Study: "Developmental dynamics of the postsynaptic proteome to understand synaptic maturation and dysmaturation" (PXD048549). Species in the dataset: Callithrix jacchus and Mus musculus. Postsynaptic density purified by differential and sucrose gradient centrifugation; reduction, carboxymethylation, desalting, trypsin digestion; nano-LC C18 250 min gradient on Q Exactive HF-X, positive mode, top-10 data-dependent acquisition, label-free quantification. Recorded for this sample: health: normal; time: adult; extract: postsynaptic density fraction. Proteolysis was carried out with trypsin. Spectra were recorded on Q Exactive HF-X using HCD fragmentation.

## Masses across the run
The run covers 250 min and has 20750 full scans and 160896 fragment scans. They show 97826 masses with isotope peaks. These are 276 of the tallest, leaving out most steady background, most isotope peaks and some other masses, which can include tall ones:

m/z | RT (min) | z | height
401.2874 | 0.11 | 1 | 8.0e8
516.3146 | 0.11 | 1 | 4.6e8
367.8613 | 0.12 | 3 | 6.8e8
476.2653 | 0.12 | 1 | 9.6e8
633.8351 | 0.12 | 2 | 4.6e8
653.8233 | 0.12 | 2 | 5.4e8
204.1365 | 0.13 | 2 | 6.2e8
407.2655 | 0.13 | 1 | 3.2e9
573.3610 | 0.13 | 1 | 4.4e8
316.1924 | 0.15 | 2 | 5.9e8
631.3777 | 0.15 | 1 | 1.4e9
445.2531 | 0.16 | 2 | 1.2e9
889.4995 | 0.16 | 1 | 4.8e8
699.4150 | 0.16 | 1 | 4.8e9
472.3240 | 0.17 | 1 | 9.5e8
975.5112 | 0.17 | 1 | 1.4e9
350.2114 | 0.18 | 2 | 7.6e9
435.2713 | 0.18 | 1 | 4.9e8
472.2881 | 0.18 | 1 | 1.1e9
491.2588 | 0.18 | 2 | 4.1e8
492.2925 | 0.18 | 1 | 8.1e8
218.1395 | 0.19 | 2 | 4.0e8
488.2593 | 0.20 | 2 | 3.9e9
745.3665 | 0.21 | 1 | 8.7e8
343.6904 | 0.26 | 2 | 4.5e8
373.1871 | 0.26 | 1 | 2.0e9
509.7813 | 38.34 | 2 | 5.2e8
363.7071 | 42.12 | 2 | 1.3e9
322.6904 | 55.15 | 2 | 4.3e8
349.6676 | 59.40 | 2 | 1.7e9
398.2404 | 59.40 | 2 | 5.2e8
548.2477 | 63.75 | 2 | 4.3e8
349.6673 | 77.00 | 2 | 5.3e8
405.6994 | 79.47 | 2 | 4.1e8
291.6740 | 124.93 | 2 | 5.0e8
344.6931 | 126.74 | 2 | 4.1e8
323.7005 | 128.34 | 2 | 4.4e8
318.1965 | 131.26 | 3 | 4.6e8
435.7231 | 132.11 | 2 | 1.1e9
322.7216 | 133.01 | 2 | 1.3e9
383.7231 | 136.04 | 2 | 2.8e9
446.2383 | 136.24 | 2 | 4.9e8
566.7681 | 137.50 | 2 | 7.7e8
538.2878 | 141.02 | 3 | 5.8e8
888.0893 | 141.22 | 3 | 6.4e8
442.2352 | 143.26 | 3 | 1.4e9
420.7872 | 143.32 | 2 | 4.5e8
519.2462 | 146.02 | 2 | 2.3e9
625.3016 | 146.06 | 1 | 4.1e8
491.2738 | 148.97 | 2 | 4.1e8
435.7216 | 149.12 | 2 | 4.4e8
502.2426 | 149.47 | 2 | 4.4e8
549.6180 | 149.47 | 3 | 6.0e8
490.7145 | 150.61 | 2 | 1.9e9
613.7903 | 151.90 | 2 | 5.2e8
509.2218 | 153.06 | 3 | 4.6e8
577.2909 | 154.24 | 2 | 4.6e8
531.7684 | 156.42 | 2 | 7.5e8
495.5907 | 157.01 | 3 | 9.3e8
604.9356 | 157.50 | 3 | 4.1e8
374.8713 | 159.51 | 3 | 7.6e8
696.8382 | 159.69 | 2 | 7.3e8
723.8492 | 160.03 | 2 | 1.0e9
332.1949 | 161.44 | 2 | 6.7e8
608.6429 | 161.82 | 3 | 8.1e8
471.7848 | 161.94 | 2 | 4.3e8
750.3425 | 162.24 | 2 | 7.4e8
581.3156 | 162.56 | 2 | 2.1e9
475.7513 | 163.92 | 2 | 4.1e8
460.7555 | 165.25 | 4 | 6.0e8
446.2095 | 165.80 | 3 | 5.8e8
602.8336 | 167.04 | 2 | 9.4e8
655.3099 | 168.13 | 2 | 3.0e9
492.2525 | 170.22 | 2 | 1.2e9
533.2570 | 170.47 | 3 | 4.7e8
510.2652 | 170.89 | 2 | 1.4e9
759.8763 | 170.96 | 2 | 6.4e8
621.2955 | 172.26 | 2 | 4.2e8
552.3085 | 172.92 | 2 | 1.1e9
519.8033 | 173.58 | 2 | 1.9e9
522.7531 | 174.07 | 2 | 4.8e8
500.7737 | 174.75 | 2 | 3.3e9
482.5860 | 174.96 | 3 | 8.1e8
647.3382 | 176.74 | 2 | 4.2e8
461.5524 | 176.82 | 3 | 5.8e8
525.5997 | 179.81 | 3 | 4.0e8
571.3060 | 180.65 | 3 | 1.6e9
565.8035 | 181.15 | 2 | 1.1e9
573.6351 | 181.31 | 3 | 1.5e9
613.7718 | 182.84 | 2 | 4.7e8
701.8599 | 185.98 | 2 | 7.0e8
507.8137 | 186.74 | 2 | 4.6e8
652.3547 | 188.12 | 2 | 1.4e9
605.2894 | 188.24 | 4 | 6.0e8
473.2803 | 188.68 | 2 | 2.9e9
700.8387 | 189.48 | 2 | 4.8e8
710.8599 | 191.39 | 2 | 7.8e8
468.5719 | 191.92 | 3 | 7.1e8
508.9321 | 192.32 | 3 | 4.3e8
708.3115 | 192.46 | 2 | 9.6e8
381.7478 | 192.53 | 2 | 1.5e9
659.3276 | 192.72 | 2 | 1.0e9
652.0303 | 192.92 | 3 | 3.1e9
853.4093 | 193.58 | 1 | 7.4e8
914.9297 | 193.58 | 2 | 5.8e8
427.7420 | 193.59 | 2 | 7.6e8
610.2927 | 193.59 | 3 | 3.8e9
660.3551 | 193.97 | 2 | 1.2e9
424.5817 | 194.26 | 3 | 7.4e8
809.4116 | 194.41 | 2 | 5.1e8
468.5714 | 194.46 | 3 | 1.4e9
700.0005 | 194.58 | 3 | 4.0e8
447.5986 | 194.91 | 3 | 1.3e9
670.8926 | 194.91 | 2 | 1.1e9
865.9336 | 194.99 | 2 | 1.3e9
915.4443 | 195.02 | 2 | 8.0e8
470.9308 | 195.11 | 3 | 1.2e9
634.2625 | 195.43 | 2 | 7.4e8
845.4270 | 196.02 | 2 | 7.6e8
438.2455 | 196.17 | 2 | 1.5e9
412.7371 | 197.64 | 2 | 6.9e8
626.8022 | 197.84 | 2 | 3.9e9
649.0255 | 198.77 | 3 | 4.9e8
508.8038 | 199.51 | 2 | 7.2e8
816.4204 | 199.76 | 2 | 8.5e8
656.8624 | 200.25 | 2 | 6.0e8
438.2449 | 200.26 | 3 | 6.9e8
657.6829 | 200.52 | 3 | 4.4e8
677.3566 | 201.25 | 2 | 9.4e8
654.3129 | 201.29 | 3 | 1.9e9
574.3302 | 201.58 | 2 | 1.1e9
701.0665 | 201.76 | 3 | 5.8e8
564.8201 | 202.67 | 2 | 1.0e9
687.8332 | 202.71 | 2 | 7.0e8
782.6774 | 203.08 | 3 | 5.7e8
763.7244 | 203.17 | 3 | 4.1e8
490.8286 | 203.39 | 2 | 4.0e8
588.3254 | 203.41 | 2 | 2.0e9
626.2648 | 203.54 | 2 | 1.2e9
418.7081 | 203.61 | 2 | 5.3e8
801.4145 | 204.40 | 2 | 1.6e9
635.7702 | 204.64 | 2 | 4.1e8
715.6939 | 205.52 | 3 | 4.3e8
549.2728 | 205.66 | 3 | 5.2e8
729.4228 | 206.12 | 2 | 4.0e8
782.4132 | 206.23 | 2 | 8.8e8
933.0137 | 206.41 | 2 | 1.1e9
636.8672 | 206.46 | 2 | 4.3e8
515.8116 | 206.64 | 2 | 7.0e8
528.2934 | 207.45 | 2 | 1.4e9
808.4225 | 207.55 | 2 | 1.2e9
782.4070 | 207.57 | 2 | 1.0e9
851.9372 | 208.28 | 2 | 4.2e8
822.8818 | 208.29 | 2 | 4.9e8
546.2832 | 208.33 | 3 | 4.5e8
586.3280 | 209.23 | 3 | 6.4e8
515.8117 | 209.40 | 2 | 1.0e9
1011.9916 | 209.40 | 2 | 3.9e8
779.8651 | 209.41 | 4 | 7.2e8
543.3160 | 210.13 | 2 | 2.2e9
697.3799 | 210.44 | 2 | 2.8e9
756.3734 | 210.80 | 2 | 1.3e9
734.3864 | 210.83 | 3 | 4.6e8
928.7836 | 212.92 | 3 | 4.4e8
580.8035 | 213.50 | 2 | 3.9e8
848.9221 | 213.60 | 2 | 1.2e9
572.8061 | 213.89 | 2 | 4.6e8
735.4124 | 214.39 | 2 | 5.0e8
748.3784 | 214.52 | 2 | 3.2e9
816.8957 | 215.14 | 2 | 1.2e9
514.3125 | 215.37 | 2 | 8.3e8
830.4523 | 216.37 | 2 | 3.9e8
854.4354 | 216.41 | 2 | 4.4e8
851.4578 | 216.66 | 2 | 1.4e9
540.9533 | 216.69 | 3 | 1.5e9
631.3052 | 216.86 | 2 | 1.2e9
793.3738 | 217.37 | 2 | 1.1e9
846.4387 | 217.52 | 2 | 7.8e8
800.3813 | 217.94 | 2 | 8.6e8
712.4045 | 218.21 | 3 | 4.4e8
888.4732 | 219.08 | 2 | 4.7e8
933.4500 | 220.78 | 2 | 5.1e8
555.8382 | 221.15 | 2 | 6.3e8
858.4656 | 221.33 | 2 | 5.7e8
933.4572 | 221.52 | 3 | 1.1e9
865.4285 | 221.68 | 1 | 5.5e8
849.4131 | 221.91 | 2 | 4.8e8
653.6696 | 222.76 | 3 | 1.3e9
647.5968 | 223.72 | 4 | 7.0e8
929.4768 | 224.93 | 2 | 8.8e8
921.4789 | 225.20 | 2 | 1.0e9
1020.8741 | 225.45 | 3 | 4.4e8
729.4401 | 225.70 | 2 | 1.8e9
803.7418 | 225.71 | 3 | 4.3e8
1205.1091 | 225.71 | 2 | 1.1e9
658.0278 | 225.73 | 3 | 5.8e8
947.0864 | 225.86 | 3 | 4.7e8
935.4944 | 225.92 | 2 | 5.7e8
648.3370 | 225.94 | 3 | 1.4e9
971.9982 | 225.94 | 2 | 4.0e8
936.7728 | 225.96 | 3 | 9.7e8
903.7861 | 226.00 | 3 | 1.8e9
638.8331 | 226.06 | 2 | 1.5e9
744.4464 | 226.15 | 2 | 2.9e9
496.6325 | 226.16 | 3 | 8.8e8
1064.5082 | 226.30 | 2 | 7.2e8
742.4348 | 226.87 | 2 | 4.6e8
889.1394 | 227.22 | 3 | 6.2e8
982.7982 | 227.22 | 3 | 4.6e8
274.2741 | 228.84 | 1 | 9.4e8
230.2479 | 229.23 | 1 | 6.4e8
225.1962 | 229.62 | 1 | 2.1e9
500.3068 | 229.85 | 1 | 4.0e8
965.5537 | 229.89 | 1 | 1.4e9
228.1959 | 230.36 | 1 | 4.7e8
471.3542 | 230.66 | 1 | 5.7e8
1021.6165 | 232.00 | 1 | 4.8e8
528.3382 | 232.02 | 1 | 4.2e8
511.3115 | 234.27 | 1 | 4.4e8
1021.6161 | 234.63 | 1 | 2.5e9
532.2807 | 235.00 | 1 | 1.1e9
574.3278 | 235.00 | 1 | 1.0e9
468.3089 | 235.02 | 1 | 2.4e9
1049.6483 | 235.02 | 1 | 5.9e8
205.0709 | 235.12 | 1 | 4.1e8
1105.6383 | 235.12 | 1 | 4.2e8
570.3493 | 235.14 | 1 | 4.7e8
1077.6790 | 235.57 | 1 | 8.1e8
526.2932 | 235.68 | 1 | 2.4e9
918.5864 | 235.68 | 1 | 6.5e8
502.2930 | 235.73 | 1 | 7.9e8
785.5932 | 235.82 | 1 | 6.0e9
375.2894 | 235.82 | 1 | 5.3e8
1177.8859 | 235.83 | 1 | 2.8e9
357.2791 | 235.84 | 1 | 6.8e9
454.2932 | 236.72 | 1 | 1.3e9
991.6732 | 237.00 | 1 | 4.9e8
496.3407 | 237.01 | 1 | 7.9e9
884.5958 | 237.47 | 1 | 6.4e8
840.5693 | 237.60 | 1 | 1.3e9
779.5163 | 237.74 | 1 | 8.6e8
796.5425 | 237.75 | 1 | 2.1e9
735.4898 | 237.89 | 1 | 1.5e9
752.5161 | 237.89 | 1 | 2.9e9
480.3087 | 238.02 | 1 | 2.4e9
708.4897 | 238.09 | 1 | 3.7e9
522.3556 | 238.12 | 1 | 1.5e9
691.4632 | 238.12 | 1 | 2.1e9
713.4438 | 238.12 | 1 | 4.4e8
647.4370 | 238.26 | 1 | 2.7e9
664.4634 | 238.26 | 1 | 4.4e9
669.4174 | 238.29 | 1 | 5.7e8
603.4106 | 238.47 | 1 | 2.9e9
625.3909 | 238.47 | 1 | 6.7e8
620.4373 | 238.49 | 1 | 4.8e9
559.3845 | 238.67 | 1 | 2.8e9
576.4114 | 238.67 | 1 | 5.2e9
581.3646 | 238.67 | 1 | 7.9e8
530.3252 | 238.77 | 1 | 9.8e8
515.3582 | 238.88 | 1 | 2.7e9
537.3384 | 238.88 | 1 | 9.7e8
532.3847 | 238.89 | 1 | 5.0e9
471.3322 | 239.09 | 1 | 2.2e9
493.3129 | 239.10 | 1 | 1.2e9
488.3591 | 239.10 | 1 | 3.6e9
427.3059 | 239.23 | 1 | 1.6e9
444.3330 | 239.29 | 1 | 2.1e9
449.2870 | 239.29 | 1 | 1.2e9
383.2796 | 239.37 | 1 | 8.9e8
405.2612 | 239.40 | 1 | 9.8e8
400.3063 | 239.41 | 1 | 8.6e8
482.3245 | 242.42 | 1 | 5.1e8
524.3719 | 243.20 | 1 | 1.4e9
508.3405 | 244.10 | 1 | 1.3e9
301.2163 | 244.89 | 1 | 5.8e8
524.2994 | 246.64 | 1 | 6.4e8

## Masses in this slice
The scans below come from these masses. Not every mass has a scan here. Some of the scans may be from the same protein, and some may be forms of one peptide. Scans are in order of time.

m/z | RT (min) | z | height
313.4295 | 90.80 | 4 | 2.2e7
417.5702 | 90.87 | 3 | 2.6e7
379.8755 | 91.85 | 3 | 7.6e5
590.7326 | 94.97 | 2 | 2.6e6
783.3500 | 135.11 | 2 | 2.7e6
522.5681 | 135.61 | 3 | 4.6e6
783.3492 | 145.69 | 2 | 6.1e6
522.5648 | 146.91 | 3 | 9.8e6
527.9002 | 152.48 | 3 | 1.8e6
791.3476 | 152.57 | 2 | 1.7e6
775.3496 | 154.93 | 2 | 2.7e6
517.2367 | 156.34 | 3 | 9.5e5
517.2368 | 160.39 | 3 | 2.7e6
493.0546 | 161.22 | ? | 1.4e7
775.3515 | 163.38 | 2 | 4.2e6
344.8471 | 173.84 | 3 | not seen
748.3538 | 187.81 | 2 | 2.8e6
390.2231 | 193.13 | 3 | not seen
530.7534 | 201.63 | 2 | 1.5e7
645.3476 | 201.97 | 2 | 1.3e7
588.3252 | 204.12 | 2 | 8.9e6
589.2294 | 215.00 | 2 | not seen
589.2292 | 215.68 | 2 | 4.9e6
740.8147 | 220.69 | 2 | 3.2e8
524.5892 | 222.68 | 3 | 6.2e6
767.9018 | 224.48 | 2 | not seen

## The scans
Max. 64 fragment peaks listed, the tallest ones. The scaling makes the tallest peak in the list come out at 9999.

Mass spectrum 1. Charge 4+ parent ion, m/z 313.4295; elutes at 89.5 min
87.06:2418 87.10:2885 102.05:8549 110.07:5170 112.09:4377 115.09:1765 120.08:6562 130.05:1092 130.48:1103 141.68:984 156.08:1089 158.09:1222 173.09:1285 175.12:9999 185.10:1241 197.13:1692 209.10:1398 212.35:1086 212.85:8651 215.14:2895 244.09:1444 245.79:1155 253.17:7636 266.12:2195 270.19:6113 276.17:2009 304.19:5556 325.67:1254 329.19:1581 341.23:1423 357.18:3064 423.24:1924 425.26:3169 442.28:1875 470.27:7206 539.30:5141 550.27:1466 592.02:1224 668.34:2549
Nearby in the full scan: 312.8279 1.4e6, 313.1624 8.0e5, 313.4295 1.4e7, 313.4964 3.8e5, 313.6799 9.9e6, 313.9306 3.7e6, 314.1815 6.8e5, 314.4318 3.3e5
Candidates:
  LRAEIENLHR | 0.99
Protein: Myelin-oligodendrocyte glycoprotein (MOG, Q29ZQ1)
Fragment annotation:
* 175.12 = y1
* 102.05 = imm. E
* 253.17 = b2-NH3
* 470.27 = b4
* 270.19 = b2
* 110.07 = imm. H
* 112.09 = imm. R-NH3
* 425.26 = y3
* 357.18 = RAE internal
* 87.06 = imm. N
* 442.28 = a4
* 244.09 = EN internal
* 341.23 = b3
* 325.67 = y5-H2O++
* 158.09 = y1-NH3

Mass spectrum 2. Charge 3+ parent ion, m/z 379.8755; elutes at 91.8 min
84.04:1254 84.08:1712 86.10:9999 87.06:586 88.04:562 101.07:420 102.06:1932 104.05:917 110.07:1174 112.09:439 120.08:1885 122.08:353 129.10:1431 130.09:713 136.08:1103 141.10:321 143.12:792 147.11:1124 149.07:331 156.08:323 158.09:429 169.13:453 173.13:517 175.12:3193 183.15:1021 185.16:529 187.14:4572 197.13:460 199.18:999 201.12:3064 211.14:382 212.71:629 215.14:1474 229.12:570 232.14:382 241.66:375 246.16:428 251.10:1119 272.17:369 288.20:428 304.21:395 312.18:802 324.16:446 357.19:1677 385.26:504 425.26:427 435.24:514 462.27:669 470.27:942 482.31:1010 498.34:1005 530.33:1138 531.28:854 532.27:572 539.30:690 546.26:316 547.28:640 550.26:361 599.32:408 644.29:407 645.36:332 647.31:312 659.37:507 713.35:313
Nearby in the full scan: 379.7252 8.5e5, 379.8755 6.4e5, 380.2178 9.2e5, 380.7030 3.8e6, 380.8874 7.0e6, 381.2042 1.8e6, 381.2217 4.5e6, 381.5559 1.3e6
Compared with scan 1, the neutral mass is about 113.08 Da lighter. Shared peaks include scan 1's y1 and y3. Moved by the same mass: scan 1's b4 to 357.19 (b3 here).
Candidates:
  RAEIENLHR | 0.99
Protein: Myelin-oligodendrocyte glycoprotein (MOG, Q29ZQ1)
Fragment annotation:
* 86.10 = imm. L/I
* 175.12 = y1
* 102.06 = imm. E
* 357.19 = b3
* 84.04 = imm. E-H2O
* 110.07 = imm. H
* 470.27 = b4
* 312.18 = y2
* 539.30 = y4
* 87.06 = imm. N
* 112.09 = imm. R-NH3
* 158.09 = y1-NH3
* 425.26 = y3
* 599.32 = b5
* 713.35 = b6

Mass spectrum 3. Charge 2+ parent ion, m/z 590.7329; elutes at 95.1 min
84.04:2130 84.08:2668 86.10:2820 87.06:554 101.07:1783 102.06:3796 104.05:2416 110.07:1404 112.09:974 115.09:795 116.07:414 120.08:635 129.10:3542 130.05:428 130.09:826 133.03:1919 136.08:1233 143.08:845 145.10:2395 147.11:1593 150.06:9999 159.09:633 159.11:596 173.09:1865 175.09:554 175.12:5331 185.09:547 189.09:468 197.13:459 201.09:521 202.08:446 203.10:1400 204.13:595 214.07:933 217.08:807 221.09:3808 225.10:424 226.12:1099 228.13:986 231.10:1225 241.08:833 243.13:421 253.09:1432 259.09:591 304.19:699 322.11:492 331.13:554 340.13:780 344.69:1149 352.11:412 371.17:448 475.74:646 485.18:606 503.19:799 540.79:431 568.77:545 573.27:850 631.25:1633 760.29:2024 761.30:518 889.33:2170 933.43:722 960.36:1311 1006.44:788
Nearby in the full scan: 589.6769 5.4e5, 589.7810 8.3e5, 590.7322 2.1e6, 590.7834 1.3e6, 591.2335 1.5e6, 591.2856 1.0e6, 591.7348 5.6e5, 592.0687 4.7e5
Candidates:
  DHSYQEEAAM | 0.99
Protein: Myelin-oligodendrocyte glycoprotein (MOG, Q29ZQ1)
Fragment annotation:
* 150.06 = y1
* 221.09 = y2
* 102.06 = imm. E
* 104.05 = imm. M
* 889.33 = b7
* 84.04 = imm. E-H2O
* 760.29 = b6
* 101.07 = imm. Q
* 631.25 = b5
* 253.09 = b2
* 110.07 = imm. H
* 960.36 = b8
* 136.08 = imm. Y
* 503.19 = b4
* 340.13 = b3
* 485.18 = b4-H2O
* 322.11 = b3-H2O
* 225.10 = a2

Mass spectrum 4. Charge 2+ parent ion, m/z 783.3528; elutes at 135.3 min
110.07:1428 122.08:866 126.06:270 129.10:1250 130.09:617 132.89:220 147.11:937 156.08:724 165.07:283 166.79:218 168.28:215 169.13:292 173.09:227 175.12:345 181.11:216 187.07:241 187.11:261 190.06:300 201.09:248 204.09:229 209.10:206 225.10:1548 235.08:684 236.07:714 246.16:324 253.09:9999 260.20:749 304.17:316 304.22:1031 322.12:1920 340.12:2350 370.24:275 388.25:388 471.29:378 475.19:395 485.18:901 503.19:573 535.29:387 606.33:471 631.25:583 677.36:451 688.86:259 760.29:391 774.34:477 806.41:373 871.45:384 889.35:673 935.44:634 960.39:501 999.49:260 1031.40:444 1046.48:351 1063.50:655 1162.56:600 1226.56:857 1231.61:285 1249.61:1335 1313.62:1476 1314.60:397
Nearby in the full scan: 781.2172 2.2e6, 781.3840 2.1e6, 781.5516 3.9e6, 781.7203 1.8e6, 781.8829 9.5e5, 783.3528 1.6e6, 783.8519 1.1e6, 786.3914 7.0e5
Compared with scan 3, the neutral mass is about 385.24 Da heavier. The peaks in common include that scan's b2, b3, b4, b5 and b6. Moved by the same mass: scan 3's y1 to 535.29 (y4 here), y2 to 606.33 (y5 here).
Candidates:
  DHSYQEEAAM[Oxidation]QLK | 0.99
Protein: Myelin-oligodendrocyte glycoprotein (MOG, Q29ZQ1)
Fragment annotation:
* 253.09 = b2
* 340.12 = b3
* 322.12 = b3-H2O
* 225.10 = a2
* 110.07 = imm. H
* 1249.61 = y11-CH4SO
* 129.10 = y1-H2O
* 147.11 = y1
* 485.18 = b4-H2O
* 1226.56 = y10
* 260.20 = y2
* 235.08 = b2-H2O
* 1063.50 = y9
* 935.44 = y8
* 130.09 = y1-NH3
* 631.25 = b5
* 503.19 = b4
* 774.34 = precursor-H2O++
* 606.33 = y5
* 677.36 = y6
* 1031.40 = b9
* 475.19 = a4
* 760.29 = b6
* 388.25 = y3
* 535.29 = y4
* 871.45 = y8-CH4SO
* 471.29 = y4-CH4SO
* 806.41 = y7
* 1046.48 = y9-NH3
* 201.09 = EA internal
* 173.09 = EA-CO internal

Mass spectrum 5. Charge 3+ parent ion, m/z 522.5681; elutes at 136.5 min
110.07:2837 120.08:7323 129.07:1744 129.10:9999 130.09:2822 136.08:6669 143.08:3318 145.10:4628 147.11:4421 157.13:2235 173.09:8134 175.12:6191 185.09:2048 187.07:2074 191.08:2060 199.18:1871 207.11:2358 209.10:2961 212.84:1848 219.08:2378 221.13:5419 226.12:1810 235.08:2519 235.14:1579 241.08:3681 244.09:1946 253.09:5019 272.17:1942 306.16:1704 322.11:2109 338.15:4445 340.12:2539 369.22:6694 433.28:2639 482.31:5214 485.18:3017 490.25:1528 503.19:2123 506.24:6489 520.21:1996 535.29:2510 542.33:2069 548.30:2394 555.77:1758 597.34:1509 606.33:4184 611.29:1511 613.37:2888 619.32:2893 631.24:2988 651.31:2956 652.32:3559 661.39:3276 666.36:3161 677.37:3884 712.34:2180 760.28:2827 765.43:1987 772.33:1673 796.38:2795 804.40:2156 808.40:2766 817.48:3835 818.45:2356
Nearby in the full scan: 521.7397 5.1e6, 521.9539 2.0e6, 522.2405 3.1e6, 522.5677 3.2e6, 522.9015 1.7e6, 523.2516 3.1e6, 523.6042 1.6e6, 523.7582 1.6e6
Same neutral mass as scan 4, in a different charge state. Shared peaks include that scan's b3, b4, b5, b6, y1, y4, y5 and y6.
Candidates:
  DHSYQEEAAM[Oxidation]QLK | 0.99
Protein: Myelin-oligodendrocyte glycoprotein (MOG, Q29ZQ1)
Fragment annotation:
* 129.10 = y1-H2O
* 136.08 = imm. Y
* 253.09 = b2
* 147.11 = y1
* 606.33 = y5
* 677.37 = y6
* 485.18 = b4-H2O
* 631.24 = b5
* 613.37 = y6-CH4SO
* 110.07 = imm. H
* 760.28 = b6
* 130.09 = y1-NH3
* 340.12 = b3
* 535.29 = y4
* 503.19 = b4
* 322.11 = b3-H2O
* 542.33 = y5-CH4SO

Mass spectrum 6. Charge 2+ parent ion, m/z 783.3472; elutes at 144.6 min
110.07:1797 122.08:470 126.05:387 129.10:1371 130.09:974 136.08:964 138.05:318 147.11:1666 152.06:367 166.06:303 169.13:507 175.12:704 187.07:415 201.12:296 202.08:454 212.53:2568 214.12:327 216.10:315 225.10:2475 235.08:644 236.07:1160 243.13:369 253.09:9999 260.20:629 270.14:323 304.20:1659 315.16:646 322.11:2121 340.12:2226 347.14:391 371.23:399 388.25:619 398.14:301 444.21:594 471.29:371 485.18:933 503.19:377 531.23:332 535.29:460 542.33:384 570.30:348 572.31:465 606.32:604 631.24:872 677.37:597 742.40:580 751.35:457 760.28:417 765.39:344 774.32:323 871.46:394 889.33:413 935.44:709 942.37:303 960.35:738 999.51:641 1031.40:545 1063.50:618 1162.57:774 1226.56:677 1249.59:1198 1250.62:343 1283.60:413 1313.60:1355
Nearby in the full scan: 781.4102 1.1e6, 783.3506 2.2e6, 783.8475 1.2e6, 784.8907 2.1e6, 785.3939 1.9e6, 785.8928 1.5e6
Same neutral mass as scan 5, in a different charge state, but 8 min later. Recurring here: scan 5's b3, b4, b5, b6, y1, y4, y5 and y6.
Candidates:
  DHSYQEEAAM[Oxidation]QLK | 0.99
Protein: Myelin-oligodendrocyte glycoprotein (MOG, Q29ZQ1)
Fragment annotation:
* 253.09 = b2
* 225.10 = a2
* 340.12 = b3
* 322.11 = b3-H2O
* 110.07 = imm. H
* 147.11 = y1
* 129.10 = y1-H2O
* 1313.60 = y11
* 1249.59 = y11-CH4SO
* 130.09 = y1-NH3
* 136.08 = imm. Y
* 485.18 = b4-H2O
* 631.24 = b5
* 1162.57 = y10-CH4SO
* 960.35 = b8
* 935.44 = y8
* 1226.56 = y10
* 235.08 = b2-H2O
* 999.51 = y9-CH4SO
* 260.20 = y2
* 388.25 = y3
* 1063.50 = y9
* 606.32 = y5
* 677.37 = y6
* 742.40 = y7-CH4SO
* 1031.40 = b9
* 535.29 = y4
* 751.35 = precursor-CH4SO++
* 760.28 = b6
* 889.33 = b7
* 371.23 = y3-NH3
* 347.14 = AM[Oxidation]Q internal
* 542.33 = y5-CH4SO
* 503.19 = b4
* 471.29 = y4-CH4SO

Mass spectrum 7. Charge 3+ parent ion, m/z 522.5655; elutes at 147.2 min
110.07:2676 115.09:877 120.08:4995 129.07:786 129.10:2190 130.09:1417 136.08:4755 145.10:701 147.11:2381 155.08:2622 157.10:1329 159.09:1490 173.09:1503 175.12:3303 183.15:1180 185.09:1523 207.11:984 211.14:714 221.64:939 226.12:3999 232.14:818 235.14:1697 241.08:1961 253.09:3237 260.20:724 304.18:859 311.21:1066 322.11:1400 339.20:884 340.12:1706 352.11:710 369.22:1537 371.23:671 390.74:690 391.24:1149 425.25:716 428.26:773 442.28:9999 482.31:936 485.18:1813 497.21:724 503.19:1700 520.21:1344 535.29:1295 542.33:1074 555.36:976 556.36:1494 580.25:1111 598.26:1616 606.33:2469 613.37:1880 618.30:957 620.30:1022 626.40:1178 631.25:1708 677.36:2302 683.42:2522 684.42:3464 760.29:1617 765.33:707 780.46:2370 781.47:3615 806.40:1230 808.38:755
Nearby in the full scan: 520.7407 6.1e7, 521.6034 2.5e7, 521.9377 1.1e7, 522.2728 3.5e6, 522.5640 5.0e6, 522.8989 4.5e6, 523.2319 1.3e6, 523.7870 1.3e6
Same neutral mass as scan 6, in a different charge state, but 3 min later. Recurring here: that scan's b4, b5, b6, y1, y2, y4, y5 and y6.
Candidates:
  DHSYQEEAAM[Oxidation]QLK | 0.90
Protein: Myelin-oligodendrocyte glycoprotein (MOG, Q29ZQ1)
Fragment annotation:
* 136.08 = imm. Y
* 253.09 = b2
* 110.07 = imm. H
* 606.33 = y5
* 147.11 = y1
* 677.36 = y6
* 129.10 = y1-H2O
* 613.37 = y6-CH4SO
* 485.18 = b4-H2O
* 631.25 = b5
* 340.12 = b3
* 503.19 = b4
* 760.29 = b6
* 130.09 = y1-NH3
* 322.11 = b3-H2O
* 535.29 = y4
* 806.40 = y7
* 542.33 = y5-CH4SO
* 260.20 = y2
* 371.23 = y3-NH3

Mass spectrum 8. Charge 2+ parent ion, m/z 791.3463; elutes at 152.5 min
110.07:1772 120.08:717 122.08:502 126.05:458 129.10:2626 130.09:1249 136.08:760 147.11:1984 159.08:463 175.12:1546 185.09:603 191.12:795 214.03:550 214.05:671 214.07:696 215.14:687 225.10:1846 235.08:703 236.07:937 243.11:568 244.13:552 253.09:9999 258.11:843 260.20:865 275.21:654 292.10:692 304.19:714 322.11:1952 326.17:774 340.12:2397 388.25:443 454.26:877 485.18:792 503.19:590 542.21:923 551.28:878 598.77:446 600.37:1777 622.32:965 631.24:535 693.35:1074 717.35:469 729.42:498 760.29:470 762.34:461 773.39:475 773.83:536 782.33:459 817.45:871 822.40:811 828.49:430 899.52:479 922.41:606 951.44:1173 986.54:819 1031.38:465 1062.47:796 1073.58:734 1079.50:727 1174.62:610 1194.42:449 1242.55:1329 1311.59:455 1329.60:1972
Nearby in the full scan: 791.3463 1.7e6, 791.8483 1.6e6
Compared with scan 4, the neutral mass is about 15.99 Da heavier. Shared peaks include scan 4's b2, b3, b4, b5, b6, y1, y2 and y3. Shifted by that mass: that scan's y4 to 551.28, y5 to 622.32, y6 to 693.35, y7 to 822.40, y8 to 951.44.
Candidates:
  DHSYQEEAAM[Dioxidation]QLK | 0.90
Protein: Myelin-oligodendrocyte glycoprotein (MOG, Q29ZQ1)
Fragment annotation:
* 253.09 = b2
* 129.10 = y1-H2O
* 340.12 = b3
* 147.11 = y1
* 1329.60 = y11
* 322.11 = b3-H2O
* 225.10 = a2
* 110.07 = imm. H
* 1242.55 = y10
* 130.09 = y1-NH3
* 951.44 = y8
* 693.35 = y6
* 622.32 = y5
* 551.28 = y4
* 260.20 = y2
* 258.11 = QE internal
* 822.40 = y7
* 1062.47 = y9-NH3
* 485.18 = b4-H2O
* 136.08 = imm. Y
* 1079.50 = y9
* 235.08 = b2-H2O
* 292.10 = M[Dioxidation]Q internal
* 503.19 = b4
* 631.24 = b5
* 760.29 = b6
* 782.33 = precursor-H2O++
* 1311.59 = y11-H2O
* 1194.42 = b10
* 388.25 = y3

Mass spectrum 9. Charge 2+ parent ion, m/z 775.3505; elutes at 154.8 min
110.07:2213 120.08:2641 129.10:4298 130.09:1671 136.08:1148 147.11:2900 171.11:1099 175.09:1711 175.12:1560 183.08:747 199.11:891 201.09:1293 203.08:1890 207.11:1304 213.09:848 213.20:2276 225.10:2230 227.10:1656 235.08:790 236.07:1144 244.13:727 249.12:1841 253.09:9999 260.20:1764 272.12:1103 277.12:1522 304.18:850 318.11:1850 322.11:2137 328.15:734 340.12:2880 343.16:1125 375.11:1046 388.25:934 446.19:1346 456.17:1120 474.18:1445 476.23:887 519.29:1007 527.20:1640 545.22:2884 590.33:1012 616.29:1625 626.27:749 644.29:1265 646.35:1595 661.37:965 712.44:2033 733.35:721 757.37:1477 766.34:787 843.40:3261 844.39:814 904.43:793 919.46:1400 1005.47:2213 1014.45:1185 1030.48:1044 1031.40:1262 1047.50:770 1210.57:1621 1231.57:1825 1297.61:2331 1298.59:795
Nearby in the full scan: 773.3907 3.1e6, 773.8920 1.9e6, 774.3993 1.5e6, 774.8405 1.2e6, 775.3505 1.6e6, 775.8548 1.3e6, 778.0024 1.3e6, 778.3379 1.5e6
Compared with scan 7, the neutral mass is about 15.99 Da lighter. Shared peaks include that scan's b2, b3, y1 and y2. Shifted by that mass: that scan's y4 to 519.29, y5 to 590.33, y6 to 661.37.
Candidates:
  DHSYQEEAAMQLK | 0.99
Protein: Myelin-oligodendrocyte glycoprotein (MOG, Q29ZQ1)
Fragment annotation:
* 253.09 = b2
* 129.10 = y1-H2O
* 147.11 = y1
* 340.12 = b3
* 1297.61 = y11
* 225.10 = a2
* 110.07 = imm. H
* 322.11 = b3-H2O
* 260.20 = y2
* 130.09 = y1-NH3
* 1210.57 = y10
* 919.46 = y8
* 1031.40 = b9
* 136.08 = imm. Y
* 272.12 = EAA internal
* 1030.48 = y9-NH3
* 590.33 = y5
* 519.29 = y4
* 661.37 = y6
* 388.25 = y3
* 235.08 = b2-H2O
* 766.34 = precursor-H2O++
* 1047.50 = y9

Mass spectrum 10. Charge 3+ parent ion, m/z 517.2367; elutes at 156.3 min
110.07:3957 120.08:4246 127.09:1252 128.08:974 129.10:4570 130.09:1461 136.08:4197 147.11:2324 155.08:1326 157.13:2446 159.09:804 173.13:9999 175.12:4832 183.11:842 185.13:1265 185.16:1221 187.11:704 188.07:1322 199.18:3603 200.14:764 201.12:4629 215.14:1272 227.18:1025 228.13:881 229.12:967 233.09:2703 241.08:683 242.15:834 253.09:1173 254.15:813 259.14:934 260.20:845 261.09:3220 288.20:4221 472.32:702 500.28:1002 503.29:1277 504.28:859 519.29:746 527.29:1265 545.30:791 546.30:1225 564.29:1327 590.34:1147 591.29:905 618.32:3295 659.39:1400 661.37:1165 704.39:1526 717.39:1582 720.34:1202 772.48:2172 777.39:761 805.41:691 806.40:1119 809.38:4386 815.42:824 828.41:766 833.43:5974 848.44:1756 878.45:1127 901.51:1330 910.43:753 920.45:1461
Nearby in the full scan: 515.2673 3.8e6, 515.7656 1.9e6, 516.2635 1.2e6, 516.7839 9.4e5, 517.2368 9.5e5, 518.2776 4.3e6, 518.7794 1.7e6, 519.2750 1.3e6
The same neutral mass as scan 9, in a different charge state, but 2 min later. The peaks in common include scan 9's b2, y1, y2, y4, y5 and y6.
Candidates:
  DHSYQEEAAMQLK | 0.90
Protein: Myelin-oligodendrocyte glycoprotein (MOG, Q29ZQ1)
Fragment annotation:
* 129.10 = y1-H2O
* 136.08 = imm. Y
* 110.07 = imm. H
* 147.11 = y1
* 130.09 = y1-NH3
* 253.09 = b2
* 661.37 = y6
* 590.34 = y5
* 260.20 = y2
* 519.29 = y4

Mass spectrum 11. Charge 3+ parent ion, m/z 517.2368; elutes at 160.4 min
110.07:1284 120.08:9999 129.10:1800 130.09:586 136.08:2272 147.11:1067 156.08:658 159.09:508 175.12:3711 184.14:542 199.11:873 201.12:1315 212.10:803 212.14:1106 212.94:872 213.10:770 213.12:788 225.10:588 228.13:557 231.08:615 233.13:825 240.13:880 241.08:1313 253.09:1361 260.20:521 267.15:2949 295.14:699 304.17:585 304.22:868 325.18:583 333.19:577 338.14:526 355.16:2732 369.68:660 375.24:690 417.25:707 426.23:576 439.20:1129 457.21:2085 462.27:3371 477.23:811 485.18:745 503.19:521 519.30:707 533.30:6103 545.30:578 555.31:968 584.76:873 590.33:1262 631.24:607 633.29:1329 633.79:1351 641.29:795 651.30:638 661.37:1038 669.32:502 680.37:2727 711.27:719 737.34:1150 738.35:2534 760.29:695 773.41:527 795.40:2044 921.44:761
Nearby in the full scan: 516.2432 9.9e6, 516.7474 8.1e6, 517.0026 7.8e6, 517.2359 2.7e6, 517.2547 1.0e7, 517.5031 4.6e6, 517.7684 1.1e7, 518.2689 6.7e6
Same precursor as scan 10, but 4 min later. Shared peaks include scan 10's b2, y1, y2, y4, y5 and y6.
Candidates:
  DHSYQEEAAMQLK | 0.99
Protein: Myelin-oligodendrocyte glycoprotein (MOG, Q29ZQ1)
Fragment annotation:
* 136.08 = imm. Y
* 129.10 = y1-H2O
* 253.09 = b2
* 110.07 = imm. H
* 590.33 = y5
* 147.11 = y1
* 661.37 = y6
* 485.18 = b4-H2O
* 519.30 = y4
* 760.29 = b6
* 631.24 = b5
* 225.10 = a2
* 130.09 = y1-NH3
* 260.20 = y2
* 503.19 = b4

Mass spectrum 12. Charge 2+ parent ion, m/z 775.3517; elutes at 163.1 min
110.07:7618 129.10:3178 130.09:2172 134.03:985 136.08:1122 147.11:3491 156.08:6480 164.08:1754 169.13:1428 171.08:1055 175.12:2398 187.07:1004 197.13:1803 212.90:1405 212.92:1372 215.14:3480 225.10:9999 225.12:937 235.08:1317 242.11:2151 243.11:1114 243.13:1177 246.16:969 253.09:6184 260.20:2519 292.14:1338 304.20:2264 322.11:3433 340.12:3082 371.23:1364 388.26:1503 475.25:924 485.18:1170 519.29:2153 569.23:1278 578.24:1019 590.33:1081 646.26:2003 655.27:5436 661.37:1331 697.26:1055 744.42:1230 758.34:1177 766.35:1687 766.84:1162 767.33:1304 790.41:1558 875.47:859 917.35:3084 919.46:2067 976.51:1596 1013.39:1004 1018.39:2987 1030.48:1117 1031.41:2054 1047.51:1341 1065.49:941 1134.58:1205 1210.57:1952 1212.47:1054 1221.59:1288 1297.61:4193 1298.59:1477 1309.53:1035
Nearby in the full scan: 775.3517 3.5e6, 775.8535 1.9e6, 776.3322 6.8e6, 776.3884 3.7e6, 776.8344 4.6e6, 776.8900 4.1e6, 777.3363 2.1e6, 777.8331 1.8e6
The same neutral mass as scan 11, at another charge, but 3 min later. The peaks in common include scan 11's b2, y1, y2, y4, y5 and y6.
Candidates:
  DHSYQEEAAMQLK | 0.99
Protein: Myelin-oligodendrocyte glycoprotein (MOG, Q29ZQ1)
Fragment annotation:
* 225.10 = a2
* 110.07 = imm. H
* 253.09 = b2
* 1297.61 = y11
* 147.11 = y1
* 322.11 = b3-H2O
* 129.10 = y1-H2O
* 340.12 = b3
* 260.20 = y2
* 130.09 = y1-NH3
* 519.29 = y4
* 919.46 = y8
* 1031.41 = b9
* 1210.57 = y10
* 766.35 = precursor-H2O++
* 790.41 = y7
* 388.26 = y3
* 371.23 = y3-NH3
* 1047.51 = y9
* 661.37 = y6
* 235.08 = b2-H2O
* 485.18 = b4-H2O
* 766.84 = precursor-NH3++
* 136.08 = imm. Y
* 1030.48 = y9-NH3
* 590.33 = y5
* 1013.39 = b9-H2O

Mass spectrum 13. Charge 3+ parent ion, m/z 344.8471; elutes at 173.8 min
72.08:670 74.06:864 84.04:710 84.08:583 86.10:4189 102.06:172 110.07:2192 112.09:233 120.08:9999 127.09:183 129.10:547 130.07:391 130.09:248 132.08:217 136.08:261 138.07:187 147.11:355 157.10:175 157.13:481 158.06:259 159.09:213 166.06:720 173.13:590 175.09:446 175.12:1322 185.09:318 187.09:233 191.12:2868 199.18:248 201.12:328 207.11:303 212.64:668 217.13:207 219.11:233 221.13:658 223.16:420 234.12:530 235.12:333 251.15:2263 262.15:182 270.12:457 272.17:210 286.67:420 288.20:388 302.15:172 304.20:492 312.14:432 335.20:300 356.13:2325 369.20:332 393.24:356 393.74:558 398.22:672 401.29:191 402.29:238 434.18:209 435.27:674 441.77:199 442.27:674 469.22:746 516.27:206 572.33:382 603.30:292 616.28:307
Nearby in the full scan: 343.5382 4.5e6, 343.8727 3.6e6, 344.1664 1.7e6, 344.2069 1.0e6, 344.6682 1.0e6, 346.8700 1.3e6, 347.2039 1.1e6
Candidates:
  TFDPHFLR | 0.99
Protein: Myelin-oligodendrocyte glycoprotein (MOG, Q29ZQ1)
Fragment annotation:
* 120.08 = imm. F
* 86.10 = imm. L/I
* 110.07 = imm. H
* 175.12 = y1
* 74.06 = a1
* 435.27 = y3
* 398.22 = HFL internal
* 221.13 = a2
* 286.67 = y4++
* 288.20 = y2
* 572.33 = y4
* 235.12 = PH internal
* 335.20 = y5++
* 112.09 = imm. R-NH3

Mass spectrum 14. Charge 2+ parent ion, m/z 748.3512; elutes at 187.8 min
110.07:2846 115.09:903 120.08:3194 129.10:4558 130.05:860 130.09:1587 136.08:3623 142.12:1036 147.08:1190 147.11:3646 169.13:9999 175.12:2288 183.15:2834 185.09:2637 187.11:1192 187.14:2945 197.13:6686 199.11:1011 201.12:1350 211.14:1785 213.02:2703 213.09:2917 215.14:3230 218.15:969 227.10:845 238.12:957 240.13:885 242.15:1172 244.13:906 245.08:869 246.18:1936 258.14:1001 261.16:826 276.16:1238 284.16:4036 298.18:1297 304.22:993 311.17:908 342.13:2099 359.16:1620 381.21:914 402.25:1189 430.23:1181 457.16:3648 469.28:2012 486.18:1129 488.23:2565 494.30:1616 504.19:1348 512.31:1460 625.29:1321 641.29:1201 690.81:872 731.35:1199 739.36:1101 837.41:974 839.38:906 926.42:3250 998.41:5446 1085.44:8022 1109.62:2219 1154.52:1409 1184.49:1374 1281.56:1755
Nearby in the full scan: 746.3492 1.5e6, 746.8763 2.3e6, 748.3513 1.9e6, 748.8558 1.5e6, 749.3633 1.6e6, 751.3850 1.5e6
Candidates:
  LTPVSPEC[Carboxymethyl]FSTEK | 0.99
Protein: Sequestosome-1 (SQSTM1, F7G7S9)
Fragment annotation:
* 1085.44 = y9
* 197.13 = b2-H2O
* 998.41 = y8
* 129.10 = y1-H2O
* 284.16 = PVS internal
* 147.11 = y1
* 215.14 = b2
* 120.08 = imm. F
* 187.14 = a2
* 1281.56 = y11
* 130.09 = y1-NH3
* 298.18 = TPV internal
* 276.16 = y2
* 641.29 = y11++
* 258.14 = y2-H2O
* 381.21 = PVSP internal

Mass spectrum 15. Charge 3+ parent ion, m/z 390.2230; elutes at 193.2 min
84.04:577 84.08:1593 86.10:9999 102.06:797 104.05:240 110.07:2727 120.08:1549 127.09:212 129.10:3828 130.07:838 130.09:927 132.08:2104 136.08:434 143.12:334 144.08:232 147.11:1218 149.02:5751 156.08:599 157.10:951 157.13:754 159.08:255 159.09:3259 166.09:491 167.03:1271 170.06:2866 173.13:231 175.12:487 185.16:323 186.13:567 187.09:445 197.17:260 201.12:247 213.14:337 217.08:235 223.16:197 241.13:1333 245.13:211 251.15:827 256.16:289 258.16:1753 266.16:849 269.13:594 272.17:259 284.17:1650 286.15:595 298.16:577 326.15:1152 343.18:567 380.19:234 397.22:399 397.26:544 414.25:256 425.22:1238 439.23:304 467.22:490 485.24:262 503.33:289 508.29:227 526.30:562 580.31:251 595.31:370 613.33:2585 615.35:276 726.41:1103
Candidates:
  WVGVLSELHK via the M+1 peak | 0.90
Protein: Serine/threonine-protein kinase MRCK alpha (CDC42BPA, F7G3D2)
Fragment annotation:
* 86.10 = imm. L/I
* 129.10 = y1-H2O
* 159.09 = imm. W
* 110.07 = imm. H
* 613.33 = y5
* 258.16 = a2
* 284.17 = y2
* 84.08 = imm. K-NH3
* 147.11 = y1
* 726.41 = y6
* 157.10 = VG internal
* 130.09 = y1-NH3
* 266.16 = y2-H2O
* 251.15 = LH internal
* 102.06 = imm. E
* 286.15 = b2
* 84.04 = imm. E-H2O
* 343.18 = b3
* 526.30 = y4
* 397.26 = y3
* 467.22 = SELH internal
* 595.31 = y5-H2O
* 256.16 = VGV internal
* 201.12 = LS internal
* 217.08 = SE internal
* 380.19 = ELH internal
* 173.13 = LS-CO internal
* 508.29 = y4-H2O
* 223.16 = LH-CO internal

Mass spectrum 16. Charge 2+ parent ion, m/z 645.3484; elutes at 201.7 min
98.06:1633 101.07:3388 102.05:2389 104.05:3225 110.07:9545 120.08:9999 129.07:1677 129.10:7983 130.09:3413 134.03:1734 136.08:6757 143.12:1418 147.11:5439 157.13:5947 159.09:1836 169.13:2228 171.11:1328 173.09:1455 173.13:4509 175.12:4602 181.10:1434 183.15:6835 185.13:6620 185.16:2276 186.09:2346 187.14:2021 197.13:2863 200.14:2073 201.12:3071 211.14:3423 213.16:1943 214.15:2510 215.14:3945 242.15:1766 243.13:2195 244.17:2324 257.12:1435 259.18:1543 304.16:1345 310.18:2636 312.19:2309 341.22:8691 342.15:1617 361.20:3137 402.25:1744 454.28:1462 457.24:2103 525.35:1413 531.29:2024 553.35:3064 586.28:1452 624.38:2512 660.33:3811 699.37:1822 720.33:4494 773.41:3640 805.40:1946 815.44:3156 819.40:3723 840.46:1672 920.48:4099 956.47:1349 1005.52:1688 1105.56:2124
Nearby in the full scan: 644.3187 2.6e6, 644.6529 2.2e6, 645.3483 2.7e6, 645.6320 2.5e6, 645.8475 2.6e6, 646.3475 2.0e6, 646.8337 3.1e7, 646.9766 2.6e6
Candidates:
  LAGQFLEELRN | 0.99
Protein: Myelin-oligodendrocyte glycoprotein (MOG, Q29ZQ1)
Fragment annotation:
* 120.08 = imm. F
* 185.13 = b2
* 157.13 = a2
* 920.48 = y7
* 660.33 = y5
* 773.41 = y6
* 101.07 = imm. Q
* 214.15 = a3
* 102.05 = imm. E
* 1105.56 = y9
* 531.29 = y4
* 242.15 = b3
* 402.25 = y3
* 257.12 = AGQ internal

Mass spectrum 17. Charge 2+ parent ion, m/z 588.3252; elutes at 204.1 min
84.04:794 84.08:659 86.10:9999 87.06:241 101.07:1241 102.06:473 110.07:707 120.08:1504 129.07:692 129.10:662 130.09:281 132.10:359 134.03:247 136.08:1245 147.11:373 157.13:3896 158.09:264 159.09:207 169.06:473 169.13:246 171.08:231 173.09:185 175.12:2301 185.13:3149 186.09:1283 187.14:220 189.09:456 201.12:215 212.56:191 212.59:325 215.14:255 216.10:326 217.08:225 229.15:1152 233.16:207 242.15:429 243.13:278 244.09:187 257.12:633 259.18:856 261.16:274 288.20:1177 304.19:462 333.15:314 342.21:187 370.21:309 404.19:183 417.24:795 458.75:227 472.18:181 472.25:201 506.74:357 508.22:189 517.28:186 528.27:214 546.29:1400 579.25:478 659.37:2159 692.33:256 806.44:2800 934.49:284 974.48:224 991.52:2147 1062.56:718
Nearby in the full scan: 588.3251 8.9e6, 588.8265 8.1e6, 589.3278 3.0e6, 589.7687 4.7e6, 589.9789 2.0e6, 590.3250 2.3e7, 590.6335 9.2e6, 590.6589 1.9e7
Against scan 16, the neutral mass is about 114.05 Da lighter. The peaks in common include scan 16's b2 and b3. Shifted by that mass: that scan's y3 to 288.20 (y2 here), y4 to 417.24 (y3 here), y5 to 546.29 (y4 here), y6 to 659.37 (y5 here), y7 to 806.44 (y6 here).
Candidates:
  LAGQFLEELR | 0.99
Protein: Myelin-oligodendrocyte glycoprotein (MOG, Q29ZQ1)
Fragment annotation:
* 86.10 = imm. L/I
* 157.13 = a2
* 185.13 = b2
* 806.44 = y6
* 175.12 = y1
* 659.37 = y5
* 991.52 = y8
* 120.08 = imm. F
* 546.29 = y4
* 186.09 = GQ internal
* 101.07 = imm. Q
* 288.20 = y2
* 417.24 = y3
* 84.04 = imm. E-H2O
* 1062.56 = y9
* 129.07 = AG internal
* 257.12 = AGQ internal
* 102.06 = imm. E
* 242.15 = b3
* 333.15 = GQF internal
* 370.21 = b4
* 934.49 = y7
* 243.13 = LE internal
* 261.16 = FL internal
* 158.09 = y1-NH3
* 215.14 = LE-CO internal
* 458.75 = y7-H2O++
* 528.27 = y4-H2O
* 233.16 = FL-CO internal
* 342.21 = a4
* 517.28 = b5
* 404.19 = AGQF internal

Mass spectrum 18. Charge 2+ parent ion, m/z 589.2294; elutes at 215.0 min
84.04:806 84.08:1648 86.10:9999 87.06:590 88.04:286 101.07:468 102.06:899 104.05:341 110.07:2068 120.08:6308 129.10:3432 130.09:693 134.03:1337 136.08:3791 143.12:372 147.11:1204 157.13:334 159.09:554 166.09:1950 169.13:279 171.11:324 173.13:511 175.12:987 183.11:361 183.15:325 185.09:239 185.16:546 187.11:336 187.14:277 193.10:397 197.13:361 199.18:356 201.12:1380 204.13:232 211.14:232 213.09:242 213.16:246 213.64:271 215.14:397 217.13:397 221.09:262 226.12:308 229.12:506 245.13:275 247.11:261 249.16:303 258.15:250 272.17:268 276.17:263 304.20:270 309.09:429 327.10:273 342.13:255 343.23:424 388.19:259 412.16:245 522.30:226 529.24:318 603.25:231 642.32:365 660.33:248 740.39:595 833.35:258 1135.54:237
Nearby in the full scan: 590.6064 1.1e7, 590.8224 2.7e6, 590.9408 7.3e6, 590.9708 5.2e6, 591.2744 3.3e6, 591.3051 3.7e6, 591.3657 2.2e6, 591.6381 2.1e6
Candidates:
  FPDEGGFTC[Carboxymethyl]F | 0.65
  something else | 0.35
Protein: Myelin-oligodendrocyte glycoprotein (MOG, Q29ZQ1), if the peptide is right
Fragment annotation:
* 120.08 = imm. F
* 166.09 = y1
* 102.06 = imm. E
* 84.04 = imm. E-H2O
* 309.09 = y2-H2O
* 217.13 = a2
* 88.04 = imm. D
* 245.13 = b2
* 327.10 = y2
* 833.35 = b8-H2O
* 603.25 = b6

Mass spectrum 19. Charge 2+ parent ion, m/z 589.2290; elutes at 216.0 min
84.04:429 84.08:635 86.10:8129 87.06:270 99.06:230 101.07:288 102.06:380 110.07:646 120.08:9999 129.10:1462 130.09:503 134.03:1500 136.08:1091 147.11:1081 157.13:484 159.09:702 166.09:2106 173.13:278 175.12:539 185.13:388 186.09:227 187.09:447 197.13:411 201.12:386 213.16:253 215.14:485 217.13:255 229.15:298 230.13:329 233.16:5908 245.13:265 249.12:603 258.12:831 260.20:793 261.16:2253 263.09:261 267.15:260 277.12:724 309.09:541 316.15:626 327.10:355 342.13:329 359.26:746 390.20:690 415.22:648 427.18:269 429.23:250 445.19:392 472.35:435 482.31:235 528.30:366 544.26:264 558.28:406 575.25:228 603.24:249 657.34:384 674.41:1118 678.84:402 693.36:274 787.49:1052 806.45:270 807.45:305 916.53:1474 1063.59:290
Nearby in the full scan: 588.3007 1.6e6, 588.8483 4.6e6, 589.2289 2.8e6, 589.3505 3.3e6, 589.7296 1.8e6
Candidates:
  FPDEGGFTC[Carboxymethyl]F | 0.60
  something else | 0.40
Protein: Myelin-oligodendrocyte glycoprotein (MOG, Q29ZQ1), if the peptide is right
Fragment annotation:
* 120.08 = imm. F
* 166.09 = y1
* 309.09 = y2-H2O
* 84.04 = imm. E-H2O
* 102.06 = imm. E
* 327.10 = y2
* 342.13 = PDE internal
* 245.13 = b2
* 217.13 = a2
* 603.24 = b6
* 575.25 = a6

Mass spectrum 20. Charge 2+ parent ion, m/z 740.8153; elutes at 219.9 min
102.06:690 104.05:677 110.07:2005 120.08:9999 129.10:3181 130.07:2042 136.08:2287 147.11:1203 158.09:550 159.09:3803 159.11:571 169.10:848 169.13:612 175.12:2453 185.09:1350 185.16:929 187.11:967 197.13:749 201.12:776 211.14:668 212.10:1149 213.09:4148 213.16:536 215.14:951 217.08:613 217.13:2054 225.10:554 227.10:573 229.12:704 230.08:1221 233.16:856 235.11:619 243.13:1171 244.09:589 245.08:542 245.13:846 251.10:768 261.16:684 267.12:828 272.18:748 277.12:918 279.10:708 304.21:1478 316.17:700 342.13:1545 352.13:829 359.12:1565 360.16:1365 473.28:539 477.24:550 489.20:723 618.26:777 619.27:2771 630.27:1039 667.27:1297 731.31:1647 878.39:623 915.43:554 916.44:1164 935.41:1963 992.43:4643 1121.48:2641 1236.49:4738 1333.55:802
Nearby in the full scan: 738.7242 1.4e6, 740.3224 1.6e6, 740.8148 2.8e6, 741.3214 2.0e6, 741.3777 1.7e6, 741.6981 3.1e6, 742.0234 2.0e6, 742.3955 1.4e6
Candidates:
  FPDEGGFTC[Carboxymethyl]FFR | 0.99
Protein: Myelin-oligodendrocyte glycoprotein (MOG, Q29ZQ1)
Fragment annotation:
* 120.08 = imm. F
* 1236.49 = y10
* 992.43 = y8
* 213.09 = PD internal
* 1121.48 = y9
* 175.12 = y1
* 217.13 = a2
* 935.41 = y7
* 731.31 = y5
* 359.12 = DEGG internal
* 342.13 = PDE internal
* 360.16 = b3
* 185.09 = PD-CO internal
* 667.27 = y11++
* 630.27 = y4
* 245.13 = b2
* 1333.55 = y11
* 489.20 = b4
* 102.06 = imm. E
* 878.39 = y6
* 217.08 = DE-CO internal
* 244.09 = EGG internal
* 158.09 = y1-NH3
* 245.08 = DE internal

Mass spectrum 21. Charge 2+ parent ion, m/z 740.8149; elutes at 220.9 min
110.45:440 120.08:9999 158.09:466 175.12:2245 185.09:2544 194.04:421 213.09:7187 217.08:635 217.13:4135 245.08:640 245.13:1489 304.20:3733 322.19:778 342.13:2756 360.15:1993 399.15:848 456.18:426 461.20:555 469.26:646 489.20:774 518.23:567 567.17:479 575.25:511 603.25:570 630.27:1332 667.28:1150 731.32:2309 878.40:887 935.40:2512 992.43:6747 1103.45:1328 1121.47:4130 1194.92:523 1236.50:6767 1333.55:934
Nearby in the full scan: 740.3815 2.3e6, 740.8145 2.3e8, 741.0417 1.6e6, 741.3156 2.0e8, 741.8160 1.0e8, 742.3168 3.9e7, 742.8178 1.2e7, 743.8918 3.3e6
Same precursor as scan 20. The peaks in common include that scan's y4, y5, y7, y8, y9, y10, y11 and y11++.
Candidates:
  FPDEGGFTC[Carboxymethyl]FFR | 0.99
Protein: Myelin-oligodendrocyte glycoprotein (MOG, Q29ZQ1)
Fragment annotation:
* 120.08 = imm. F
* 213.09 = PD internal
* 1236.50 = y10
* 992.43 = y8
* 217.13 = a2
* 1121.47 = y9
* 342.13 = PDE internal
* 185.09 = PD-CO internal
* 935.40 = y7
* 731.32 = y5
* 175.12 = y1
* 360.15 = b3
* 245.13 = b2
* 630.27 = y4
* 667.28 = y11++
* 1333.55 = y11
* 399.15 = PDEG internal
* 322.19 = y2
* 489.20 = b4
* 469.26 = y3
* 245.08 = DE internal
* 217.08 = DE-CO internal
* 461.20 = a4
* 158.09 = y1-NH3

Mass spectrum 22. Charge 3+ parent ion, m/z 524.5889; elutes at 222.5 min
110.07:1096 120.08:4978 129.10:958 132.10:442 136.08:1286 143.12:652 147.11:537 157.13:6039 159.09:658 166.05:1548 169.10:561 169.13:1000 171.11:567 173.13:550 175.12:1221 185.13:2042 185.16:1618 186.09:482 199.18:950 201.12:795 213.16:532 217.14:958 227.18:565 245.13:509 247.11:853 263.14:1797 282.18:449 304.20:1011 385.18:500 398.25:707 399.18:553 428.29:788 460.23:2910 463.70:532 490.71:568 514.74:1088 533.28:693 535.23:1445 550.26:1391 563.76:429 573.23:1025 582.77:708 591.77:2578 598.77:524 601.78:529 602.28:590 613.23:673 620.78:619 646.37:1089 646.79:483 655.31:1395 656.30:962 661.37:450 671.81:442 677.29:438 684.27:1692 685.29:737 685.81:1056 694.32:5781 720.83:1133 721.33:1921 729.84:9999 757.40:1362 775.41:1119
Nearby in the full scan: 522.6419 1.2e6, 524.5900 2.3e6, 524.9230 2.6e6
Candidates:
  LAGQFLEELRNPF plus a calcium ion in place of two protons (+37.947 Da), site not determined | 0.90
Protein: Myelin-oligodendrocyte glycoprotein (MOG, Q29ZQ1)
Fragment annotation:
* 729.84 = y12++
* 157.13 = a2
* 694.32 = y11++
* 120.08 = imm. F
* 185.13 = b2
* 721.33 = y12-NH3++
* 263.14 = y2
* 655.31 = b11++
* 757.40 = y6-H2O
* 720.83 = y12-H2O++
* 775.41 = y6
* 646.37 = y5
* 533.28 = y4
* 602.28 = y9++ isotope
* 601.78 = y9++
* 646.79 = b11-NH3++
* 186.09 = GQ internal

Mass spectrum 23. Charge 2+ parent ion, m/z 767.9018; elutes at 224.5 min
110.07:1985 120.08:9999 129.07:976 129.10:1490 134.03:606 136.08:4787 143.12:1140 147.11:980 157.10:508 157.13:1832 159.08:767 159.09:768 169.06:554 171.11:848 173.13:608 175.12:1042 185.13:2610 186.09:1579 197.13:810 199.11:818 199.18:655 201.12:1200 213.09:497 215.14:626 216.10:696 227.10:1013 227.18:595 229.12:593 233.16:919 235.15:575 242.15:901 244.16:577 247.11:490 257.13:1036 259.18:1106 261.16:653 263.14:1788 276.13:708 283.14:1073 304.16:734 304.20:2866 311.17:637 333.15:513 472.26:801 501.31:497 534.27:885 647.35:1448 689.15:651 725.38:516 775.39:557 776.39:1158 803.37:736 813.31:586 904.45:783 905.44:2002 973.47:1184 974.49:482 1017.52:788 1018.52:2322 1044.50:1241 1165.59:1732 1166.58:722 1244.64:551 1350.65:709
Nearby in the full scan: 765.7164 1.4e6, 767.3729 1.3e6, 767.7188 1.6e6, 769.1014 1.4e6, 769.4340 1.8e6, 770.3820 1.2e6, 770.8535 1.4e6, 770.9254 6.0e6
Against scan 16, this peptide measures about 245.11 Da heavier. The peaks in common include that scan's b2 and b3. Moved by the same mass: that scan's y3 to 647.35 (y5 here), y4 to 776.39 (y6 here), y5 to 905.44 (y7 here), y6 to 1018.52 (y8 here), y7 to 1165.59 (y9 here).
Candidates:
  LAGQFLEELRN[Deamidated]PF | 0.99
Protein: Myelin-oligodendrocyte glycoprotein (MOG, Q29ZQ1)
Fragment annotation:
* 120.08 = imm. F
* 185.13 = b2
* 1018.52 = y8
* 905.44 = y7
* 157.13 = a2
* 263.14 = y2
* 1165.59 = y9
* 647.35 = y5
* 776.39 = y6
* 257.13 = AGQ internal
* 242.15 = b3
* 534.27 = y4
* 1350.65 = y11
* 333.15 = GQF internal

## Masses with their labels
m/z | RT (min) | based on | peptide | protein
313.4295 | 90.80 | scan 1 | LRAEIENLHR | MOG
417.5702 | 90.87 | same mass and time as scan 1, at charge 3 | LRAEIENLHR | MOG
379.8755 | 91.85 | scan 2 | RAEIENLHR | MOG
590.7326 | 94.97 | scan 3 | DHSYQEEAAM | MOG
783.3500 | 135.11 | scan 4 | DHSYQEEAAM[Oxidation]QLK | MOG
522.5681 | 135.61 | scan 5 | DHSYQEEAAM[Oxidation]QLK | MOG
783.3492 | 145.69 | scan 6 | DHSYQEEAAM[Oxidation]QLK | MOG
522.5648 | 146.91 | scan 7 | DHSYQEEAAM[Oxidation]QLK | MOG
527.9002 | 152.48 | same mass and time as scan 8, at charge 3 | DHSYQEEAAM[Dioxidation]QLK | MOG
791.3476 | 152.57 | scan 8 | DHSYQEEAAM[Dioxidation]QLK | MOG
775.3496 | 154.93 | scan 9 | DHSYQEEAAMQLK | MOG
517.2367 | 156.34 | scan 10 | DHSYQEEAAMQLK | MOG
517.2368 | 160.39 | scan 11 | DHSYQEEAAMQLK | MOG
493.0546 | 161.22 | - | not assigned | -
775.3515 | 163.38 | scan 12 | DHSYQEEAAMQLK | MOG
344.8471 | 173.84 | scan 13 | TFDPHFLR | MOG
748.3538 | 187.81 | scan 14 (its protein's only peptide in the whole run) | LTPVSPEC[Carboxymethyl]FSTEK | SQSTM1 (rests on one peptide)
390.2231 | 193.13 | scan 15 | WVGVLSELHK via the M+1 peak | CDC42BPA
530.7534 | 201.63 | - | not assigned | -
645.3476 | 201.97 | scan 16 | LAGQFLEELRN | MOG
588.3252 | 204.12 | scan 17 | LAGQFLEELR | MOG
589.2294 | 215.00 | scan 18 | FPDEGGFTC[Carboxymethyl]F (uncertain) | MOG, if the peptide is right
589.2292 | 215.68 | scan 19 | FPDEGGFTC[Carboxymethyl]F (uncertain) | MOG, if the peptide is right
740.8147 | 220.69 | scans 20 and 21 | FPDEGGFTC[Carboxymethyl]FFR | MOG
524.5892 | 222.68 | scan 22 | LAGQFLEELRNPF with a calcium ion in place of two protons (+37.947 Da); the site is not settled | MOG
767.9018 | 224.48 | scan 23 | LAGQFLEELRN[Deamidated]PF | MOG

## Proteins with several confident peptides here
- Scans 1, 2, 3, 4, 5, 6, 7, 8, 9, 10, 11, 12, 13, 16, 17, 20, 21, 22 and 23: 9 peptides of Myelin-oligodendrocyte glycoprotein (MOG, Q29ZQ1). These scans cover residues 117-141, 184-201 and 233-245 of its 245 residues. Scans 18 and 19 may belong here too.